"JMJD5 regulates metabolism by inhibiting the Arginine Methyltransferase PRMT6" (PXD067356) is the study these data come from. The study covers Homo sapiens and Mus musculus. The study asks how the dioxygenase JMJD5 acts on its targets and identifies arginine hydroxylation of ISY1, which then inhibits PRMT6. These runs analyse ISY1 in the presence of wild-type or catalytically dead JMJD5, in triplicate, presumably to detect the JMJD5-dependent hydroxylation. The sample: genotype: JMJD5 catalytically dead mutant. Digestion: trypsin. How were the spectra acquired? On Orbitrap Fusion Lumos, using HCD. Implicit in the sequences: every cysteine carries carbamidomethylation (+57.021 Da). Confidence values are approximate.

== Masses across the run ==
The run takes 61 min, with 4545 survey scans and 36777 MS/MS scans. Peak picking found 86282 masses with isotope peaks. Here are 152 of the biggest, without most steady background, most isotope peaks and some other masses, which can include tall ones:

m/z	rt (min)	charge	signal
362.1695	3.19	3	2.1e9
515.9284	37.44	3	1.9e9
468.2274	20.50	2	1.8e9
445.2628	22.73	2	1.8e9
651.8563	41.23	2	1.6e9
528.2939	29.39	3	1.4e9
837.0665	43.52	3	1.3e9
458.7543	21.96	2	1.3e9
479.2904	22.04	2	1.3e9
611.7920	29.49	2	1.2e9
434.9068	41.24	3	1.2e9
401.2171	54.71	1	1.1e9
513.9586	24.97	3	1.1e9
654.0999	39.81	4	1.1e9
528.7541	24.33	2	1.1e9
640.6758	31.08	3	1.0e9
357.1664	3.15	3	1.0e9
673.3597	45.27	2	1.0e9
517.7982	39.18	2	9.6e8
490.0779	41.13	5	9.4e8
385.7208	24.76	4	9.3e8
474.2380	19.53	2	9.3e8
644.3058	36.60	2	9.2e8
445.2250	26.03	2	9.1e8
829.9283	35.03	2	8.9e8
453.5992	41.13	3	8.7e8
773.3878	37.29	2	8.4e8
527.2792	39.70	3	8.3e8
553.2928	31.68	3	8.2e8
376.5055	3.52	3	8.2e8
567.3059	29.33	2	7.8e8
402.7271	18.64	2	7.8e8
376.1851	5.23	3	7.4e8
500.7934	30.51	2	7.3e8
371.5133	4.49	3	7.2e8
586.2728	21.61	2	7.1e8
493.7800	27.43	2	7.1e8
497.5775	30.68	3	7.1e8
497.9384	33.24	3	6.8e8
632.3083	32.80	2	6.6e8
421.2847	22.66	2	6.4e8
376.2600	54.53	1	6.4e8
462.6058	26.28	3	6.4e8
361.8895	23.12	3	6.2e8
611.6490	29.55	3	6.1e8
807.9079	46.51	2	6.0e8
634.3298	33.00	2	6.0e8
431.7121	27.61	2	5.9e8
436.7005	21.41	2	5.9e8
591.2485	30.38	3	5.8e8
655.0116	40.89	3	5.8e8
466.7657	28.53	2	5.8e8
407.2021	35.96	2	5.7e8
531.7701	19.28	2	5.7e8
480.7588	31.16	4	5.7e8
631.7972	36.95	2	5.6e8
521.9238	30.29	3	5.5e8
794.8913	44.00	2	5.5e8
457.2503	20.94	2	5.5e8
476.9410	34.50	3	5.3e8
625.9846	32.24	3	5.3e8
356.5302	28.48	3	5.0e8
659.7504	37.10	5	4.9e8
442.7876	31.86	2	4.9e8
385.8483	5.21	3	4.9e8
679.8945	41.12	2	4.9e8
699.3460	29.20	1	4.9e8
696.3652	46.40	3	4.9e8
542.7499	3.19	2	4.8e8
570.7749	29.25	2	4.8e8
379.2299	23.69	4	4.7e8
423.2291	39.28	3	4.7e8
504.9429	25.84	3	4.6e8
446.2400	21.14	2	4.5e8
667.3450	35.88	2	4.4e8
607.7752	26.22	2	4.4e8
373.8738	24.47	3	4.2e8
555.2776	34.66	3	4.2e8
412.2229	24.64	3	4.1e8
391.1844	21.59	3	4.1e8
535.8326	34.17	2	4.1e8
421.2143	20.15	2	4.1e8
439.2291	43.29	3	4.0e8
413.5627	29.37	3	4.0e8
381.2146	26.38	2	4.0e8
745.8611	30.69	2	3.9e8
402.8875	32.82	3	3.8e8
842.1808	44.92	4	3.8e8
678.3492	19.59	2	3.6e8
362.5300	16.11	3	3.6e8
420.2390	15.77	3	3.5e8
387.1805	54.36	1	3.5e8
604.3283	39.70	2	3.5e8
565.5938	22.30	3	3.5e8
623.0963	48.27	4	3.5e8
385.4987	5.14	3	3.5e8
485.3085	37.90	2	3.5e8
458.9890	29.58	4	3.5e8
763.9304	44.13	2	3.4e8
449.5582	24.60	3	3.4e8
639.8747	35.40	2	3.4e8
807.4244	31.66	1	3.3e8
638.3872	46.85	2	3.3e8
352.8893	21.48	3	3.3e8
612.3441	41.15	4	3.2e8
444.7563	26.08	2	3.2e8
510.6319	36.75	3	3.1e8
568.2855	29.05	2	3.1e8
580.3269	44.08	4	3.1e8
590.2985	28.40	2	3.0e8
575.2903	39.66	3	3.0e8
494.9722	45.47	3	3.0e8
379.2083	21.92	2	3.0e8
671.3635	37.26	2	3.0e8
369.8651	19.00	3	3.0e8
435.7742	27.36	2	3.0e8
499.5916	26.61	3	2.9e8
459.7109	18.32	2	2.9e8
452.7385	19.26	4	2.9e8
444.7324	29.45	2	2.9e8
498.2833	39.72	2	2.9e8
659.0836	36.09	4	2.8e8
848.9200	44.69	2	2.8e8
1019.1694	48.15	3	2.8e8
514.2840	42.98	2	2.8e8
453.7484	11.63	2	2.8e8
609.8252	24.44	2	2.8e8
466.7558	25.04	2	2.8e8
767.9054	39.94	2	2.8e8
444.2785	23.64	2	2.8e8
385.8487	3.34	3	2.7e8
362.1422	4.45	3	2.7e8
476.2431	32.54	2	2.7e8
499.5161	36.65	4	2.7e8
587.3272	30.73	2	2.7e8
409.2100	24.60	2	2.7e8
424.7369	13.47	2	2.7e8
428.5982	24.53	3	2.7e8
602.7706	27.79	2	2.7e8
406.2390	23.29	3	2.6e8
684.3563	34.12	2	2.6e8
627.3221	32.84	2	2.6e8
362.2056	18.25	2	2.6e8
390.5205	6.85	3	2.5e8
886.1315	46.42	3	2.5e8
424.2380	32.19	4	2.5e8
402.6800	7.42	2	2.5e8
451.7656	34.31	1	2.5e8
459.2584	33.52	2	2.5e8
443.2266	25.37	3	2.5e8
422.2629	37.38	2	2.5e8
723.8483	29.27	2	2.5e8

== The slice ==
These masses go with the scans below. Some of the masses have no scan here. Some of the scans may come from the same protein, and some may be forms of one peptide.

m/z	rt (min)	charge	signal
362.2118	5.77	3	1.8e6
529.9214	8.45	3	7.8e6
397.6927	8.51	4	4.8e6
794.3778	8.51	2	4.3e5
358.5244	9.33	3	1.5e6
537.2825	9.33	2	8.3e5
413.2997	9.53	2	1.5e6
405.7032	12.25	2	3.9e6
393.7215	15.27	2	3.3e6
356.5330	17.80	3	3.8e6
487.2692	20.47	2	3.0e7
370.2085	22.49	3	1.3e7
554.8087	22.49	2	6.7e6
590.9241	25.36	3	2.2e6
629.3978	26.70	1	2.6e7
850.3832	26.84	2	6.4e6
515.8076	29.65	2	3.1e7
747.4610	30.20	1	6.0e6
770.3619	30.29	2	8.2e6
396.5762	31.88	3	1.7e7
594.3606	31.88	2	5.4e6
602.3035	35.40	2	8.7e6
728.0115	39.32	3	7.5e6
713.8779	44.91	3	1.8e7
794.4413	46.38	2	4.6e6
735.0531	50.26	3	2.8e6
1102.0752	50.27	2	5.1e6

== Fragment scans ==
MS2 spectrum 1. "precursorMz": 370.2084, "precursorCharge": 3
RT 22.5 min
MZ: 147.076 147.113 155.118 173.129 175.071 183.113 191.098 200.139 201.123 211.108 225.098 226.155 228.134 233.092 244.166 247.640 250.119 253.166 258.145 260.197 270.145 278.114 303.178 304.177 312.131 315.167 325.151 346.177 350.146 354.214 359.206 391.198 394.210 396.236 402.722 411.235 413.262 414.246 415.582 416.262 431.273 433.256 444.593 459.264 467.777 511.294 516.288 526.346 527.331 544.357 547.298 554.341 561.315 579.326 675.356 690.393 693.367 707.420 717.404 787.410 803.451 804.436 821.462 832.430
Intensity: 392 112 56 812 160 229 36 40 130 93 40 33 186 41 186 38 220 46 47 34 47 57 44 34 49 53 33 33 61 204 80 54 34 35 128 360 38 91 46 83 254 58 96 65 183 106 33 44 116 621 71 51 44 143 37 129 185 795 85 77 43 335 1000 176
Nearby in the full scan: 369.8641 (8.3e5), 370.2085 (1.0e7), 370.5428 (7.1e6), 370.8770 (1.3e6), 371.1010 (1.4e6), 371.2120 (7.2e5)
Possible sequences:
1. SSLNYLRQK (confidence 99%)
Source protein: Rho GTPase-activating protein SYDE2 (SYDE2, Q5VT97)
Ion assignments: 147.076 -> a2, 147.113 -> y1, 173.129 -> int. SL-CO, 175.071 -> b2, 183.113 -> int. SL-H2O, 200.139 -> int. LN-CO, 201.123 -> int. SL, 228.134 -> int. LN, 250.119 -> int. NY-CO, 258.145 -> y2-NH3, 270.145 -> b3-H2O, 278.114 -> int. NY, 315.167 -> int. SLN, 354.214 -> y5(2+), 391.198 -> int. LNY, 402.722 -> y6-NH3(2+), 411.235 -> y6(2+), 413.262 -> y3-H2O, 414.246 -> y3-NH3, 431.273 -> y3, 433.256 -> int. YLR, 459.264 -> y7-NH3(2+), 467.777 -> y7(2+), 511.294 -> y8(2+), 526.346 -> y4-H2O, 527.331 -> y4-NH3, 544.357 -> y4, 547.298 -> int. NYLR, 561.315 -> int. YLRQ, 690.393 -> y5-NH3, 707.420 -> y5, 804.436 -> y6-NH3, 821.462 -> y6

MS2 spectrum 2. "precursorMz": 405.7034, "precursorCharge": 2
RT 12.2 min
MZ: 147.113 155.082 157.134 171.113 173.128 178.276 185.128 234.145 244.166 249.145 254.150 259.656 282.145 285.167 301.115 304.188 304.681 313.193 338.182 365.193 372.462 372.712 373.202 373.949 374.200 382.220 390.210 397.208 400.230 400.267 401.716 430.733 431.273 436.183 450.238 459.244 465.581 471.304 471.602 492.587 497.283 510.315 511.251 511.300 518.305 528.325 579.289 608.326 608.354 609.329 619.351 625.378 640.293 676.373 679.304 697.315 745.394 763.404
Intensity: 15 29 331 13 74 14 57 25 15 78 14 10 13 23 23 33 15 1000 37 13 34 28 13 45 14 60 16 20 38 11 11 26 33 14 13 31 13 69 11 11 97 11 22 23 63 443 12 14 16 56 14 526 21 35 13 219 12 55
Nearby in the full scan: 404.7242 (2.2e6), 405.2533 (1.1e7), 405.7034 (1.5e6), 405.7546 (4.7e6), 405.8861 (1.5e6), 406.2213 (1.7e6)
Possible sequences:
1. IGENYSK (confidence 90%)
Source protein: Rho GTPase-activating protein SYDE2 (SYDE2, Q5VT97)
Ion assignments: 147.113 -> y1, 171.113 -> b2, 234.145 -> y2, 282.145 -> b3-H2O, 397.208 -> y3, 511.251 -> y4, 640.293 -> y5, 679.304 -> y6-H2O, 697.315 -> y6

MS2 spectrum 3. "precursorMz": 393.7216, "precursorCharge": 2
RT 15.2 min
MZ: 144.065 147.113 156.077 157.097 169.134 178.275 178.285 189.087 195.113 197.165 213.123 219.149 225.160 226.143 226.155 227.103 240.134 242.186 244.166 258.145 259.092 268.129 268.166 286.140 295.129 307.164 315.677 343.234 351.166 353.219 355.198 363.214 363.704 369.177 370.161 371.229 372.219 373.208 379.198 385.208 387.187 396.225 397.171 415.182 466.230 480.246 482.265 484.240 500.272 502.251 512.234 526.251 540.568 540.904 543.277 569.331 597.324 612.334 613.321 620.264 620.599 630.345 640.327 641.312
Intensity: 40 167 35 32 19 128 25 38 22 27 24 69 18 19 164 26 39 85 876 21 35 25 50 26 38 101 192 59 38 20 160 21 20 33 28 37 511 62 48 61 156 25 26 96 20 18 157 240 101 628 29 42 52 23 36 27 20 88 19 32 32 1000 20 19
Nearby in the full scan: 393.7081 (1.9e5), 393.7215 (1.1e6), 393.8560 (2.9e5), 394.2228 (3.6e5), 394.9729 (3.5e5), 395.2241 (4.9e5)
Possible sequences:
1. [+43.0058]-ISAVEPK (confidence 75%)
2. QATLEPK (confidence 10%)
The fragments do not clearly separate these candidates.
Source protein: LIM domain only protein 7 (LMO7, Q8WWI1), if the peptide is right
Ion assignments (first sequence): 147.113 -> y1, 157.097 -> b1, 226.155 -> y2-H2O, 227.103 -> int. EP, 240.134 -> int. SAV-H2O, 244.166 -> y2, 258.145 -> int. SAV, 307.164 -> y6-NH3(2+), 315.677 -> y6(2+), 355.198 -> y3-H2O, 373.208 -> y3, 385.208 -> prec-NH3(2+), 387.187 -> int. SAVE, 396.225 -> b4-H2O, 543.277 -> b5, 612.334 -> y6-H2O, 613.321 -> y6-NH3, 630.345 -> y6, 640.327 -> b6

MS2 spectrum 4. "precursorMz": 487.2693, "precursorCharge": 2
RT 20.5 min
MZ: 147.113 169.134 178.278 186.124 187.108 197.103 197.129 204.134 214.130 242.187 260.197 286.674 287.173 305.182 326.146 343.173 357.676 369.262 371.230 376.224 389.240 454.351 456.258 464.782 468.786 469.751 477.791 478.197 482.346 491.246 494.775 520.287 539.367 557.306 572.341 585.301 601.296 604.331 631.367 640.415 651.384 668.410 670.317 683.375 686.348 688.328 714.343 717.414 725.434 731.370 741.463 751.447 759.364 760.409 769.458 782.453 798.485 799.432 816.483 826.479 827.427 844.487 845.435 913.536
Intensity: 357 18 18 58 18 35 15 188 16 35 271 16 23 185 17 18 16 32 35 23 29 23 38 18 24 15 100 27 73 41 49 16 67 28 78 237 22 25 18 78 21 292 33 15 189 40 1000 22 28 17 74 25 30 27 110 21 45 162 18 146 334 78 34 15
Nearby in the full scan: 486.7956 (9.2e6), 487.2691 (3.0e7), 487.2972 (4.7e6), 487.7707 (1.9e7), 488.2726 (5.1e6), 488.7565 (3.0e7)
Possible sequences:
1. GRELEELK (confidence 99%)
Source protein: Rho GTPase-activating protein SYDE2 (SYDE2, Q5VT97)
Ion assignments: 147.113 -> y1, 197.103 -> b2-NH3, 214.130 -> b2, 242.187 -> y2-H2O, 260.197 -> y2, 326.146 -> b3-NH3, 343.173 -> b3, 357.676 -> b6(2+), 371.230 -> y3-H2O, 389.240 -> y3, 456.258 -> b4, 557.306 -> a5, 585.301 -> b5, 631.367 -> y5, 686.348 -> a6, 714.343 -> b6, 760.409 -> y6, 799.432 -> a7, 827.427 -> b7
Likely co-fragmented peptide: RVLLGETGK (2+, m/z 486.80): 204.134 -> y2, 305.182 -> y3, 369.262 -> b3, 482.346 -> b4, 491.246 -> y5, 539.367 -> b5, 604.331 -> y6, 668.410 -> b6, 717.414 -> y7, 769.458 -> b7, 816.483 -> y8, 826.479 -> b8

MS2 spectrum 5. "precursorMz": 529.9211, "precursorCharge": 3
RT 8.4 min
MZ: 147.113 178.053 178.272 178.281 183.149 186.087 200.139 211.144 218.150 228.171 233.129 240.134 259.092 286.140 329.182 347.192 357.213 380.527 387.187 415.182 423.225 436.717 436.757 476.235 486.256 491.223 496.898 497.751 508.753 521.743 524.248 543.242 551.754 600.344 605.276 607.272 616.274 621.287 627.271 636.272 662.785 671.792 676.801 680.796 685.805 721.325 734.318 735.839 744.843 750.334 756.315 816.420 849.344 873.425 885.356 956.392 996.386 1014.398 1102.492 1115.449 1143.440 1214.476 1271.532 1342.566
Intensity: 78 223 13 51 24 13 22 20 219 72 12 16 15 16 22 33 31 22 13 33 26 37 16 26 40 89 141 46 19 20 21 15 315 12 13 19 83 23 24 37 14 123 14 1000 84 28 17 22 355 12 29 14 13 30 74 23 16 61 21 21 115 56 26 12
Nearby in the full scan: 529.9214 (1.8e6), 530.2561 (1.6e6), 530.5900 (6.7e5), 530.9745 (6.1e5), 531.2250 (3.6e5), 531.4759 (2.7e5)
Possible sequences:
1. VKEEPRDEEEEAK (confidence 99%)
Source protein: DNA-directed RNA polymerase III subunit RPC4 (POLR3D, P05423)
Ion assignments: 147.113 -> y1, 200.139 -> y2-H2O, 211.144 -> b2-NH3, 218.150 -> y2, 228.171 -> b2, 259.092 -> int. EE, 329.182 -> y3-H2O, 347.192 -> y3, 357.213 -> b3, 387.187 -> int. KEE, 476.235 -> y4, 486.256 -> b4, 496.898 -> y12(3+), 524.248 -> prec-NH3(3+), 543.242 -> y9-NH3(2+), 551.754 -> y9(2+), 605.276 -> y5, 607.272 -> y10-H2O(2+), 616.274 -> y10(2+), 621.287 -> b10(2+), 627.271 -> int. PRDEE, 671.792 -> y11-H2O(2+), 676.801 -> b11-H2O(2+), 680.796 -> y11(2+), 685.805 -> b11(2+), 721.325 -> b12(2+), 734.318 -> y6, 735.839 -> y12-H2O(2+), 744.843 -> y12(2+), 756.315 -> int. PRDEEE, 849.344 -> y7, 1102.492 -> y9, 1342.566 -> y11-H2O

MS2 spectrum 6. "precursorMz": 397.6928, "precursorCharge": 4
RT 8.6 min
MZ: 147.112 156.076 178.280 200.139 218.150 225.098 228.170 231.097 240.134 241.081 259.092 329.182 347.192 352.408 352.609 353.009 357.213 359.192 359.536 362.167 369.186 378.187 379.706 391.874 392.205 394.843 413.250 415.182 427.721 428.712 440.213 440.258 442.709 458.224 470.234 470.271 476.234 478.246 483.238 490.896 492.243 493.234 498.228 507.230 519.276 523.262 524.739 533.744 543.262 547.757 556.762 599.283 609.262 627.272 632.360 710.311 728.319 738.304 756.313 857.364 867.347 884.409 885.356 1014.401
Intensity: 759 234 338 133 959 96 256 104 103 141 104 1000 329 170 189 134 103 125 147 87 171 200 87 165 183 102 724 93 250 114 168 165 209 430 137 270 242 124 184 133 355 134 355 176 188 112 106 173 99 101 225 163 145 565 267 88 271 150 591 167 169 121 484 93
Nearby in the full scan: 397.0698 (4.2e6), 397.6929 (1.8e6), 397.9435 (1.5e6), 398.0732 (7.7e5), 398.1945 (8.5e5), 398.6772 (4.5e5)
Same neutral mass as scan 5, in a different charge state and at about the same time. The peaks in common include that scan's b2, b3, y1, y2, y3 and y4.
Possible sequences:
1. VKEEPRDEEEEAK (confidence 99%)
Source protein: DNA-directed RNA polymerase III subunit RPC4 (POLR3D, P05423)
Ion assignments: 147.112 -> y1, 200.139 -> y2-H2O, 218.150 -> y2, 228.170 -> b2, 329.182 -> y3-H2O, 347.192 -> y3, 357.213 -> b3, 369.186 -> int. PRD, 427.721 -> b7(2+), 458.224 -> y4-H2O, 476.234 -> y4, 483.238 -> b8-H2O(2+), 492.243 -> b8(2+), 498.228 -> int. EPRD, 547.757 -> b9-H2O(2+), 556.762 -> b9(2+), 627.272 -> int. PRDEE, 756.313 -> int. PRDEEE

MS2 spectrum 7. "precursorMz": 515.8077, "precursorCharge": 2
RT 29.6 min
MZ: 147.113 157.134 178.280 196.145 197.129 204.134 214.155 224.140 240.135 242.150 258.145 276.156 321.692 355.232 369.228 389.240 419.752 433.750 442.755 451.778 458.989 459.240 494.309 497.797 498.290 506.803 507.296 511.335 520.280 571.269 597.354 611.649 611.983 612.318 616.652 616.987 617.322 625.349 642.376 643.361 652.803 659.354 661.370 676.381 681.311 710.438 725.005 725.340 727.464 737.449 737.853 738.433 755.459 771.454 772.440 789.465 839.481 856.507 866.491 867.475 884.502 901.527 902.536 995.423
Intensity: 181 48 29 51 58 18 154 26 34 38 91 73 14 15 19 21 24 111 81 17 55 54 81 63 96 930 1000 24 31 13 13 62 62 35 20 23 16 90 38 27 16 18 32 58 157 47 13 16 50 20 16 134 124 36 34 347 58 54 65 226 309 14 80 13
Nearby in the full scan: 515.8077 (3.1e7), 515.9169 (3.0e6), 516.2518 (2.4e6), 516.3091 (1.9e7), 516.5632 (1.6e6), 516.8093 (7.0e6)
Possible sequences:
1. QILRMLEK (confidence 99%)
Source protein: DNA-directed RNA polymerase III subunit RPC4 (POLR3D, P05423)
Ion assignments: 147.113 -> y1, 214.155 -> a2, 224.140 -> b2-H2O, 242.150 -> b2, 258.145 -> y2-H2O, 276.156 -> y2, 321.692 -> b5(2+), 355.232 -> b3, 369.228 -> b6-H2O(2+), 389.240 -> y3, 433.750 -> b7-H2O(2+), 442.755 -> b7(2+), 451.778 -> y7(2+), 494.309 -> b4-NH3, 506.803 -> prec-H2O(2+), 507.296 -> prec-NH3(2+), 511.335 -> b4, 520.280 -> y4, 625.349 -> b5-NH3, 642.376 -> b5, 659.354 -> y5-NH3, 676.381 -> y5, 727.464 -> a6, 737.449 -> b6-H2O, 738.433 -> b6-NH3, 755.459 -> b6, 771.454 -> y6-H2O, 772.440 -> y6-NH3, 789.465 -> y6, 856.507 -> a7, 866.491 -> b7-H2O, 867.475 -> b7-NH3, 884.502 -> b7

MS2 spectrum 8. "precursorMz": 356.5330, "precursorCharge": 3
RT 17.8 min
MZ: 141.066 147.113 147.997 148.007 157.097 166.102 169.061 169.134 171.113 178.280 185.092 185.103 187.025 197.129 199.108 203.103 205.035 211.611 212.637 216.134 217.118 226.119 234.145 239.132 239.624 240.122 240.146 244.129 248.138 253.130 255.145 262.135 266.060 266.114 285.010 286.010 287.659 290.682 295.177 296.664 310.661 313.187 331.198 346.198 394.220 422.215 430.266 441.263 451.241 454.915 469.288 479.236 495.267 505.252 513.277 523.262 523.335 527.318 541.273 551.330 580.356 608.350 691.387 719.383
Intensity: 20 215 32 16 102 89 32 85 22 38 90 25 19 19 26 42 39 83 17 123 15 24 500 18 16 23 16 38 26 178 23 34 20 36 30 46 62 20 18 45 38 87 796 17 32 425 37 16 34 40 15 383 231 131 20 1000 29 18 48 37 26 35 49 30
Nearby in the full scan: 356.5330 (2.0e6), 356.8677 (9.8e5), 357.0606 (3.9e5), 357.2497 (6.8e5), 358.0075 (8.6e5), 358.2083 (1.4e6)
Possible sequences:
1. EGPRTPVPSK (confidence 99%)
Source protein: Coatomer subunit gamma-2 (COPG2, Q9UBF2)
Ion assignments: 147.113 -> y1, 157.097 -> y3-H2O(2+), 166.102 -> y3(2+), 169.061 -> b2-H2O, 169.134 -> int. PV-CO, 171.113 -> int. TP-CO, 185.092 -> int. PS, 197.129 -> int. PV, 199.108 -> int. TP, 211.611 -> b4-H2O(2+), 216.134 -> y2-H2O, 217.118 -> y2-NH3, 234.145 -> y2, 262.135 -> b5-H2O(2+), 266.114 -> b3-H2O, 310.661 -> b6-H2O(2+), 313.187 -> y3-H2O, 331.198 -> y3, 422.215 -> b4-H2O, 430.266 -> y4, 441.263 -> y8(2+), 513.277 -> a5, 523.262 -> b5-H2O, 527.318 -> y5, 541.273 -> b5, 551.330 -> int. PRTPV, 719.383 -> b7-H2O

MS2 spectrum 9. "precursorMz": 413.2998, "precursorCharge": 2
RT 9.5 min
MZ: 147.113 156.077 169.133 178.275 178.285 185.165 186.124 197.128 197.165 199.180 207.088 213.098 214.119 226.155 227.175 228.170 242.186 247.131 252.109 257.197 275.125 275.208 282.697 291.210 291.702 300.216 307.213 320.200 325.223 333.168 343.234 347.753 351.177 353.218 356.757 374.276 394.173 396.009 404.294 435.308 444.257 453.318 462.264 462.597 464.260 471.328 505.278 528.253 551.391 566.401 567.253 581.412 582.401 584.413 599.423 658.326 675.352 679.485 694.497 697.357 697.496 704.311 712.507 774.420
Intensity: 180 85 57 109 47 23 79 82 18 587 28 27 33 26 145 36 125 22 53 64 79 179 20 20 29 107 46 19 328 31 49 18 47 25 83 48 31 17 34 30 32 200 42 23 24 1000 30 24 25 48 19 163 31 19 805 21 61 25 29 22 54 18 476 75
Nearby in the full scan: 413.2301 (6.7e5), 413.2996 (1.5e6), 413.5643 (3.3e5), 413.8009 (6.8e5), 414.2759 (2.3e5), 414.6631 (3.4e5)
Possible sequences:
1. ILKPVKK (confidence 99%)
Source protein: Casein kinase II subunit alpha' (CSNK2A2, P19784) (or a close relative)
Ion assignments: 147.113 -> y1, 169.133 -> int. PV-CO, 197.128 -> int. PV, 199.180 -> a2, 226.155 -> int. KP, 227.175 -> b2, 228.170 -> int. VK, 242.186 -> int. LK, 257.197 -> y2-H2O, 275.208 -> y2, 291.702 -> y5-NH3(2+), 300.216 -> y5(2+), 325.223 -> int. KPV, 356.757 -> y6(2+), 374.276 -> y3, 404.294 -> prec-H2O(2+), 453.318 -> y4-H2O, 471.328 -> y4, 551.391 -> b5, 582.401 -> y5-NH3, 599.423 -> y5, 679.485 -> b6, 712.507 -> y6

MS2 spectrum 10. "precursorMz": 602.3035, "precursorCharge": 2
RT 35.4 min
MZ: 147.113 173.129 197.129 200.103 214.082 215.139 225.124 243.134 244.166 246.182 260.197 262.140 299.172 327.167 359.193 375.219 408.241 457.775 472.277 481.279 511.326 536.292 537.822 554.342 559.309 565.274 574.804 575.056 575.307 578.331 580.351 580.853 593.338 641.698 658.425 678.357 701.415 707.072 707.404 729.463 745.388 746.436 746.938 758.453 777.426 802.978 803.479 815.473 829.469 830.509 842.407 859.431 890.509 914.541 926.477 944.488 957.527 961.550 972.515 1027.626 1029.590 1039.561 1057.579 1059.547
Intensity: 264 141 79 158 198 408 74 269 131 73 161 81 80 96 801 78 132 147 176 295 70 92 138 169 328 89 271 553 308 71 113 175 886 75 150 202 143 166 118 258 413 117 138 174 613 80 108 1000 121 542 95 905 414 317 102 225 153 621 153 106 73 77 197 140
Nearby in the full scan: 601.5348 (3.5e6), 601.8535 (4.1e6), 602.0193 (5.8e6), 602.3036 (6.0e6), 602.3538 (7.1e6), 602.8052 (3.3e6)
Possible sequences:
1. GSSINWSLPDK (confidence 99%)
Source protein: Rho GTPase-activating protein SYDE2 (SYDE2, Q5VT97)
Ion assignments: 147.113 -> y1, 214.082 -> b3-H2O, 262.140 -> y2, 327.167 -> b4-H2O, 359.193 -> y3, 472.277 -> y4, 559.309 -> y5, 565.274 -> y10-NH3(2+), 745.388 -> y6, 842.407 -> y7-NH3, 859.431 -> y7, 972.515 -> y8, 1059.547 -> y9
Likely co-fragmented peptide: AQIHDLVLVGGSTRIPK (3+, m/z 602.02): 200.103 -> b2, 244.166 -> y2, 678.357 -> b6, 758.453 -> y7, 777.426 -> b7, 815.473 -> y8, 890.509 -> b8, 914.541 -> y9, 1027.626 -> y10

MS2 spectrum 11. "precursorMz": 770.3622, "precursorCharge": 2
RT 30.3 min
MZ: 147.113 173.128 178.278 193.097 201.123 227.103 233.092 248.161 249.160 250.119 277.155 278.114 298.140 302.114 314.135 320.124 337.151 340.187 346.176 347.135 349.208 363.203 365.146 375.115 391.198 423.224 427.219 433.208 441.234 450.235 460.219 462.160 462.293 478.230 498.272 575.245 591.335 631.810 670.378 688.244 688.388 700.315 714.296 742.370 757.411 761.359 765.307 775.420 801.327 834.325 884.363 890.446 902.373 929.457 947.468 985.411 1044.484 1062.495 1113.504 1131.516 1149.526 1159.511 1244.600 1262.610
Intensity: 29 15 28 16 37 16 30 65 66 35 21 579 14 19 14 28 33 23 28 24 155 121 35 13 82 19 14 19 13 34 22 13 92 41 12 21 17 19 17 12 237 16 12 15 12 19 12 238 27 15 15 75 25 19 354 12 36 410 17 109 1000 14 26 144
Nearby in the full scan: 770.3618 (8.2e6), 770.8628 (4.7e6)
Possible sequences:
1. GGYLSDGDSPELTTK (confidence 99%)
Source protein: Rho GTPase-activating protein SYDE2 (SYDE2, Q5VT97)
Ion assignments: 147.113 -> y1, 173.128 -> int. LS-CO, 201.123 -> int. LS, 227.103 -> int. PE, 248.161 -> y2, 249.160 -> int. YL-CO, 250.119 -> a3, 277.155 -> int. YL, 278.114 -> b3, 314.135 -> int. SPE, 340.187 -> int. PEL, 349.208 -> y3, 363.203 -> a4, 375.115 -> int. SDGD, 391.198 -> b4, 427.219 -> int. SPEL, 441.234 -> int. PELT, 450.235 -> a5, 460.219 -> b5-H2O, 462.293 -> y4, 478.230 -> b5, 575.245 -> b6-H2O, 591.335 -> y5, 631.810 -> y12(2+), 670.378 -> y6-H2O, 688.388 -> y6, 757.411 -> y7-H2O, 761.359 -> prec-H2O(2+), 765.307 -> b8, 775.420 -> y7, 834.325 -> b9-H2O, 890.446 -> y8, 929.457 -> y9-H2O, 947.468 -> y9, 1044.484 -> y10-H2O, 1062.495 -> y10, 1131.516 -> y11-H2O, 1149.526 -> y11, 1244.600 -> y12-H2O, 1262.610 -> y12

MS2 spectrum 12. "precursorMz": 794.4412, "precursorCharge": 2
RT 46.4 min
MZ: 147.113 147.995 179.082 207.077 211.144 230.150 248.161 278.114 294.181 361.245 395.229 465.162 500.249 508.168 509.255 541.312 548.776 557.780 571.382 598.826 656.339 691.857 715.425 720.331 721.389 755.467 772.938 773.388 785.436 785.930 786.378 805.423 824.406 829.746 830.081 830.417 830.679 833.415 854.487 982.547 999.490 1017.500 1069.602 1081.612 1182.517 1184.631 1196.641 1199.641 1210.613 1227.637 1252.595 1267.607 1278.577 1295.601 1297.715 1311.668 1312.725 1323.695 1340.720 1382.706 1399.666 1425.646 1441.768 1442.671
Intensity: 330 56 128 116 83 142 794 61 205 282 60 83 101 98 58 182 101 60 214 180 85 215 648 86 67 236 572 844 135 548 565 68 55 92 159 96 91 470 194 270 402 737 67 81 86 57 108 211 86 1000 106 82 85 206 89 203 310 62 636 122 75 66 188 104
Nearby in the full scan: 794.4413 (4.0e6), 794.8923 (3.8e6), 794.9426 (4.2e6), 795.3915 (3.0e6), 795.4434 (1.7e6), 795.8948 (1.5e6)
Possible sequences:
1. [+43.0058]-DYLRELPSPLITK (confidence 55%)
Source protein: Rho GTPase-activating protein SYDE2 (SYDE2, Q5VT97), if the peptide is right
Ion assignments: 147.113 -> y1, 211.144 -> int. LP, 230.150 -> y2-H2O, 248.161 -> y2, 361.245 -> y3, 395.229 -> int. LPSP, 500.249 -> b8-H2O(2+), 509.255 -> b8(2+), 548.776 -> b9-H2O(2+), 557.780 -> b9(2+), 571.382 -> y5, 715.425 -> y12(2+), 720.331 -> b5, 721.389 -> b12(2+), 755.467 -> y7, 785.436 -> prec-H2O(2+), 785.930 -> prec-NH3(2+), 805.423 -> a6, 833.415 -> b6, 999.490 -> b8-H2O, 1017.500 -> b8, 1199.641 -> a10, 1210.613 -> b10-NH3, 1227.637 -> b10, 1312.725 -> a11, 1323.695 -> b11-NH3, 1340.720 -> b11, 1441.768 -> b12

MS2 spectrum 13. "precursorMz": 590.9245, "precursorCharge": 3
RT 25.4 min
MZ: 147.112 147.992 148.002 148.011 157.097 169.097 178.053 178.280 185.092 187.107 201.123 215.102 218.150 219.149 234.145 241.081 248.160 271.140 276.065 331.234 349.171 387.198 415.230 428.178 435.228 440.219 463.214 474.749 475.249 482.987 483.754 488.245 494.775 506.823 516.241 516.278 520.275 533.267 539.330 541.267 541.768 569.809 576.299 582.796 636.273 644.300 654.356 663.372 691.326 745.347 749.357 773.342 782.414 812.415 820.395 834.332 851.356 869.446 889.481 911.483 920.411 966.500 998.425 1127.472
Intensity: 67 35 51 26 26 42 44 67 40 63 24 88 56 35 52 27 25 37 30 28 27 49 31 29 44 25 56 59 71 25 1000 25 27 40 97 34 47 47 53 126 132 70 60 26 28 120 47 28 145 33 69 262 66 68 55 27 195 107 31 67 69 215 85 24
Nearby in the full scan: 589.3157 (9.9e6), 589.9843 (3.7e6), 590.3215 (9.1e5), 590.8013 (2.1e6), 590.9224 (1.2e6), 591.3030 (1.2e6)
Possible sequences:
1. RTEEQEFCDLNDSK (confidence 99%)
Source protein: tRNA-uridine aminocarboxypropyltransferase 1 (DTWD1, Q8N5C7)
Ion assignments: 147.112 -> y1, 234.145 -> y2, 349.171 -> y3, 387.198 -> b3, 463.214 -> y4, 488.245 -> a4, 516.241 -> b4, 576.299 -> y5, 644.300 -> b5, 691.326 -> y6, 745.347 -> a6, 773.342 -> b6, 834.332 -> y7-NH3, 851.356 -> y7, 920.411 -> b7, 998.425 -> y8, 1127.472 -> y9

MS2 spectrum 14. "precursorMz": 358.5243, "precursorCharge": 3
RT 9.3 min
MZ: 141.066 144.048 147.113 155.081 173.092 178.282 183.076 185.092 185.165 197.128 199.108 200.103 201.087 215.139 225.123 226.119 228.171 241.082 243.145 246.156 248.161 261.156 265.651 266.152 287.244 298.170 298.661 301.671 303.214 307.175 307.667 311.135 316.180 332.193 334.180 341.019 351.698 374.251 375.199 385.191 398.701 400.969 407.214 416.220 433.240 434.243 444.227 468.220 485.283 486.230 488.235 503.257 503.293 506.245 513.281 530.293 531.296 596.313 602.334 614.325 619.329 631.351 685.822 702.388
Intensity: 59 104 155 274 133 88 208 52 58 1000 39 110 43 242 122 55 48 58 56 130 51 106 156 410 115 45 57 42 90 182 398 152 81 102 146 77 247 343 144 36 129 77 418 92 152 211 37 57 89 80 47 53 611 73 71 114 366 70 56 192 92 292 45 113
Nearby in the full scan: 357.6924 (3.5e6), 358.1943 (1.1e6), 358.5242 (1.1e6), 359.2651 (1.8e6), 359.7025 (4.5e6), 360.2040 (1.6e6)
Possible sequences:
1. ELEAQEARK (confidence 99%)
Source protein: RNA polymerase II-associated factor 1 homolog (PAF1, Q8N7H5)
Ion assignments: 147.113 -> y1, 215.139 -> a2, 225.123 -> b2-H2O, 243.145 -> y4-H2O(2+), 303.214 -> y2, 307.175 -> y5-H2O(2+), 307.667 -> y5-NH3(2+), 316.180 -> y5(2+), 351.698 -> y6(2+), 374.251 -> y3, 407.214 -> y7-H2O(2+), 416.220 -> y7(2+), 485.283 -> y4-H2O, 503.293 -> y4, 614.325 -> y5-NH3, 631.351 -> y5, 702.388 -> y6

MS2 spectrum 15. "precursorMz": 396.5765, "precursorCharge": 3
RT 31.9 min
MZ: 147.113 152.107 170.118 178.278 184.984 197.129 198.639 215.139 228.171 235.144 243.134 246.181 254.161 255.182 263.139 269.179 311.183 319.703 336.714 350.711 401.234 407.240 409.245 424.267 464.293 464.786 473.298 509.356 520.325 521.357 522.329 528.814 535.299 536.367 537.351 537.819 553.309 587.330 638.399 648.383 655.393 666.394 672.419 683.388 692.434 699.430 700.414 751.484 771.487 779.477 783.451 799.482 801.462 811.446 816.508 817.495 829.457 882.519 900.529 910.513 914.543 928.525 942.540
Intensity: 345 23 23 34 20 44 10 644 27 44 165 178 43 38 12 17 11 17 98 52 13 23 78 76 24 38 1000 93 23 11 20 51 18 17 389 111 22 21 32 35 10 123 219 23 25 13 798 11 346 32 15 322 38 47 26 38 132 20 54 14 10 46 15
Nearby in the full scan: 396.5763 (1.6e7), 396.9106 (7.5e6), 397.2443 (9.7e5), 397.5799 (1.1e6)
Possible sequences:
1. LEPRGLIYVK (confidence 99%)
Source protein: Rho GTPase-activating protein SYDE2 (SYDE2, Q5VT97)
Ion assignments: 147.113 -> y1, 215.139 -> a2, 228.171 -> y2-H2O, 235.144 -> int. YV-CO, 243.134 -> b2, 246.181 -> y2, 254.161 -> int. PR, 263.139 -> int. YV, 311.183 -> int. PRG, 409.245 -> y3, 424.267 -> int. PRGL, 464.786 -> y8-NH3(2+), 473.298 -> y8(2+), 522.329 -> y4, 528.814 -> y9-H2O(2+), 535.299 -> b5-H2O, 537.351 -> int. PRGLI, 537.819 -> y9(2+), 553.309 -> b5, 638.399 -> a6, 648.383 -> b6-H2O, 666.394 -> b6, 692.434 -> y6, 700.414 -> int. PRGLIY, 751.484 -> a7, 779.477 -> b7, 914.543 -> a8, 942.540 -> b8

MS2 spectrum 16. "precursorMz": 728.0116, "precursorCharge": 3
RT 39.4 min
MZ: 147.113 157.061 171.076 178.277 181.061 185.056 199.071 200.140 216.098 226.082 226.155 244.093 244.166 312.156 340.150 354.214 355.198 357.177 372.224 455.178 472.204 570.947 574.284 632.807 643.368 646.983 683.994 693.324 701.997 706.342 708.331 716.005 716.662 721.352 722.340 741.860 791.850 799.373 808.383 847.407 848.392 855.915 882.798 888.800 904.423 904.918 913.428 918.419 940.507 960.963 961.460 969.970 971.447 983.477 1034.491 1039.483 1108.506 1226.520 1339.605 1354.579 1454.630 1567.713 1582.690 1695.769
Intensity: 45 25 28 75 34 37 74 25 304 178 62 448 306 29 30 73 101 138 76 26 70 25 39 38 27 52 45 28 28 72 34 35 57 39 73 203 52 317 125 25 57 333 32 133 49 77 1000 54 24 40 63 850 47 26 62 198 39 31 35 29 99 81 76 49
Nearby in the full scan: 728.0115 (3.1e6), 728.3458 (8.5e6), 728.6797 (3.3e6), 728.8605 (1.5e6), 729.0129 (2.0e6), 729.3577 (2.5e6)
Possible sequences:
1. NEIDIDAFRHYSFSDQPK (confidence 99%)
Source protein: Rho GTPase-activating protein SYDE2 (SYDE2, Q5VT97)
Ion assignments: 147.113 -> y1, 216.098 -> a2, 226.082 -> b2-H2O, 226.155 -> y2-H2O, 244.093 -> b2, 244.166 -> y2, 340.150 -> b3-NH3, 354.214 -> y3-H2O, 355.198 -> y3-NH3, 357.177 -> b3, 372.224 -> y3, 455.178 -> b4-NH3, 472.204 -> b4, 574.284 -> y5, 632.807 -> y10(2+), 646.983 -> y16(3+), 706.342 -> y11(2+), 721.352 -> y6, 722.340 -> prec-NH3(3+), 741.860 -> y12(2+), 799.373 -> y13(2+), 808.383 -> y7, 847.407 -> y14-NH3(2+), 848.392 -> b14(2+), 855.915 -> y14(2+), 904.423 -> y15-H2O(2+), 904.918 -> y15-NH3(2+), 913.428 -> y15(2+), 918.419 -> b8, 960.963 -> y16-H2O(2+), 961.460 -> y16-NH3(2+), 969.970 -> y16(2+), 971.447 -> y8, 1034.491 -> y17(2+), 1108.506 -> y9, 1695.769 -> b14

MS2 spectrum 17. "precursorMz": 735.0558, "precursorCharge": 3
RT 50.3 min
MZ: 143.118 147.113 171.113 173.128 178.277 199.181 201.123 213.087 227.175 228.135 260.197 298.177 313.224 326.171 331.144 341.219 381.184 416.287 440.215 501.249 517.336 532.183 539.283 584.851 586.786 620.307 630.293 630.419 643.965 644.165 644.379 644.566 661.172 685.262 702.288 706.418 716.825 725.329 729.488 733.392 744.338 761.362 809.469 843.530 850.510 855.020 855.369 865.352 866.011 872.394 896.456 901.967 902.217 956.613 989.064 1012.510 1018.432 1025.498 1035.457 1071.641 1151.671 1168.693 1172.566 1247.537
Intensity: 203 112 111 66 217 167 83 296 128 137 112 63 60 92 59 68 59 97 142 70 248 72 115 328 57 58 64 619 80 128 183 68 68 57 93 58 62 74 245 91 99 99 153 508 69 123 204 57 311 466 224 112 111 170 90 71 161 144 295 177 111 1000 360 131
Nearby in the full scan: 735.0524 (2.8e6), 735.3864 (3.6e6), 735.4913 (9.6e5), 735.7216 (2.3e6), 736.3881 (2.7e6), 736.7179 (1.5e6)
Possible sequences:
1. AVGLCENQYPDINVITGVLK (confidence 99%)
Source protein: Rho GTPase-activating protein SYDE2 (SYDE2, Q5VT97)
Ion assignments: 143.118 -> a2, 147.113 -> y1, 171.113 -> b2, 213.087 -> int. PD, 228.135 -> b3, 260.197 -> y2, 313.224 -> a4, 326.171 -> int. PDI, 331.144 -> int. GLC, 341.219 -> b4, 416.287 -> y4, 440.215 -> int. PDIN, 501.249 -> b5, 517.336 -> y5, 532.183 -> int. CENQ, 539.283 -> int. PDINV, 584.851 -> y11(2+), 630.293 -> b6, 630.419 -> y6, 729.488 -> y7, 744.338 -> b7, 843.530 -> y8, 855.369 -> b8-NH3, 872.394 -> b8, 956.613 -> y9, 1018.432 -> b9-NH3, 1035.457 -> b9, 1071.641 -> y10, 1151.671 -> y11-NH3, 1168.693 -> y11, 1247.537 -> b11

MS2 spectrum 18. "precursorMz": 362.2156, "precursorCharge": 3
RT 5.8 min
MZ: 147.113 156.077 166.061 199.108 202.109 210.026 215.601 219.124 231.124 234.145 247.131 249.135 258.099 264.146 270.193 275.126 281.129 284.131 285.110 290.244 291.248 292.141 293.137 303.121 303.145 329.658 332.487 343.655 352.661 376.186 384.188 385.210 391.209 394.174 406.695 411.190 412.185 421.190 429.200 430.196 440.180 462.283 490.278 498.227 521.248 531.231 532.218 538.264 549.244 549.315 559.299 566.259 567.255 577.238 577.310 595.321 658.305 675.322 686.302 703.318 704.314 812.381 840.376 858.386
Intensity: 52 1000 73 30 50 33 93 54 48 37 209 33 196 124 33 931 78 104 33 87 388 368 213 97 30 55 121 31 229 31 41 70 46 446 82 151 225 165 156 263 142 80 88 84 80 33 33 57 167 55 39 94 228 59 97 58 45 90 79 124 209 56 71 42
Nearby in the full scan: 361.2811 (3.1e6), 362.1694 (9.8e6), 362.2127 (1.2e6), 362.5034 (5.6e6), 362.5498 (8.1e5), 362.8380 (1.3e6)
Possible sequences:
1. RIQNNVRGK (confidence 80%)
Source protein: tRNA-uridine aminocarboxypropyltransferase 1 (DTWD1, Q8N5C7), if the peptide is right
Ion assignments: 147.113 -> y1, 270.193 -> b2

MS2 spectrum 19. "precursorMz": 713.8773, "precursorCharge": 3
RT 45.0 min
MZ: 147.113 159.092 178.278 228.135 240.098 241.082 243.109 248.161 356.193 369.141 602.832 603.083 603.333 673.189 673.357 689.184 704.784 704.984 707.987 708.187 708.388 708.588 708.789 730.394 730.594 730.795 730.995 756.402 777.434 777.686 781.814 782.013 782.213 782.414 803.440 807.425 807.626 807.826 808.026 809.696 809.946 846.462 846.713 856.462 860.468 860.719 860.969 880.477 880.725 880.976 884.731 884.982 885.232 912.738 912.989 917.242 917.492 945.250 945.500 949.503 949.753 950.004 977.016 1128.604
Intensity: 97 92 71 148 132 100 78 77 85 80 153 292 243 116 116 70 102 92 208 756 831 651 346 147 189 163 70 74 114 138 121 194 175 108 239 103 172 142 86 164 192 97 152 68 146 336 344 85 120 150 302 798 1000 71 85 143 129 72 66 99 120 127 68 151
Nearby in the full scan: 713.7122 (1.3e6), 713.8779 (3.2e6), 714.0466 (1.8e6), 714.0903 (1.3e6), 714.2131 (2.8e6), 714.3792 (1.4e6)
Possible sequences: unknown

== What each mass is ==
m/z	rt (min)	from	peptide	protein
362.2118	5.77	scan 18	RIQNNVRGK (uncertain)	DTWD1, if the peptide is right
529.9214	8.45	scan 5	VKEEPRDEEEEAK	POLR3D
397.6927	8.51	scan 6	VKEEPRDEEEEAK	POLR3D
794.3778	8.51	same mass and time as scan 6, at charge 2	VKEEPRDEEEEAK	POLR3D
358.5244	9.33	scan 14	ELEAQEARK	PAF1
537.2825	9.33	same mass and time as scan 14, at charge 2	ELEAQEARK	PAF1
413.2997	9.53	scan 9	ILKPVKK	CSNK2A2 (or a close relative)
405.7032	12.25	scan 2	IGENYSK	SYDE2
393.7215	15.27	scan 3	[+43.0058]-ISAVEPK (uncertain)	LMO7, if the peptide is right
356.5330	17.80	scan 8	EGPRTPVPSK	COPG2
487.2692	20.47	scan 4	GRELEELK	SYDE2
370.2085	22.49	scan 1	SSLNYLRQK	SYDE2
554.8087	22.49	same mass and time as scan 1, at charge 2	SSLNYLRQK	SYDE2
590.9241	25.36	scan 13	RTEEQEFCDLNDSK	DTWD1
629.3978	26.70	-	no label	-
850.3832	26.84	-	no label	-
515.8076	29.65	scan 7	QILRMLEK	POLR3D
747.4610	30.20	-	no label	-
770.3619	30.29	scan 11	GGYLSDGDSPELTTK	SYDE2
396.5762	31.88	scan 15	LEPRGLIYVK	SYDE2
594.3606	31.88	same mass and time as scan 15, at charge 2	LEPRGLIYVK	SYDE2
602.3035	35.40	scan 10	GSSINWSLPDK	SYDE2
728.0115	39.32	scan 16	NEIDIDAFRHYSFSDQPK	SYDE2
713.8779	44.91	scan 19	no label	-
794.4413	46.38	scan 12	[+43.0058]-DYLRELPSPLITK (uncertain)	SYDE2, if the peptide is right
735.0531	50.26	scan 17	AVGLCENQYPDINVITGVLK	SYDE2
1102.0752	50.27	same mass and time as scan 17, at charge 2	AVGLCENQYPDINVITGVLK	SYDE2

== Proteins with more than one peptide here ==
- Scans 1, 2, 4, 10, 11, 15, 16 and 17: 8 peptides of Rho GTPase-activating protein SYDE2 (SYDE2, Q5VT97). These scans cover residues 261-268, 509-519, 618-632, 656-673, 782-791, 875-894, 1047-1055 and 1122-1128 of its 1194 residues. Scan 12 may belong here too.
- Scans 5, 6 and 7: 2 peptides of DNA-directed RNA polymerase III subunit RPC4 (POLR3D, P05423). These scans cover residues 153-160 and 219-231 of its 398 residues.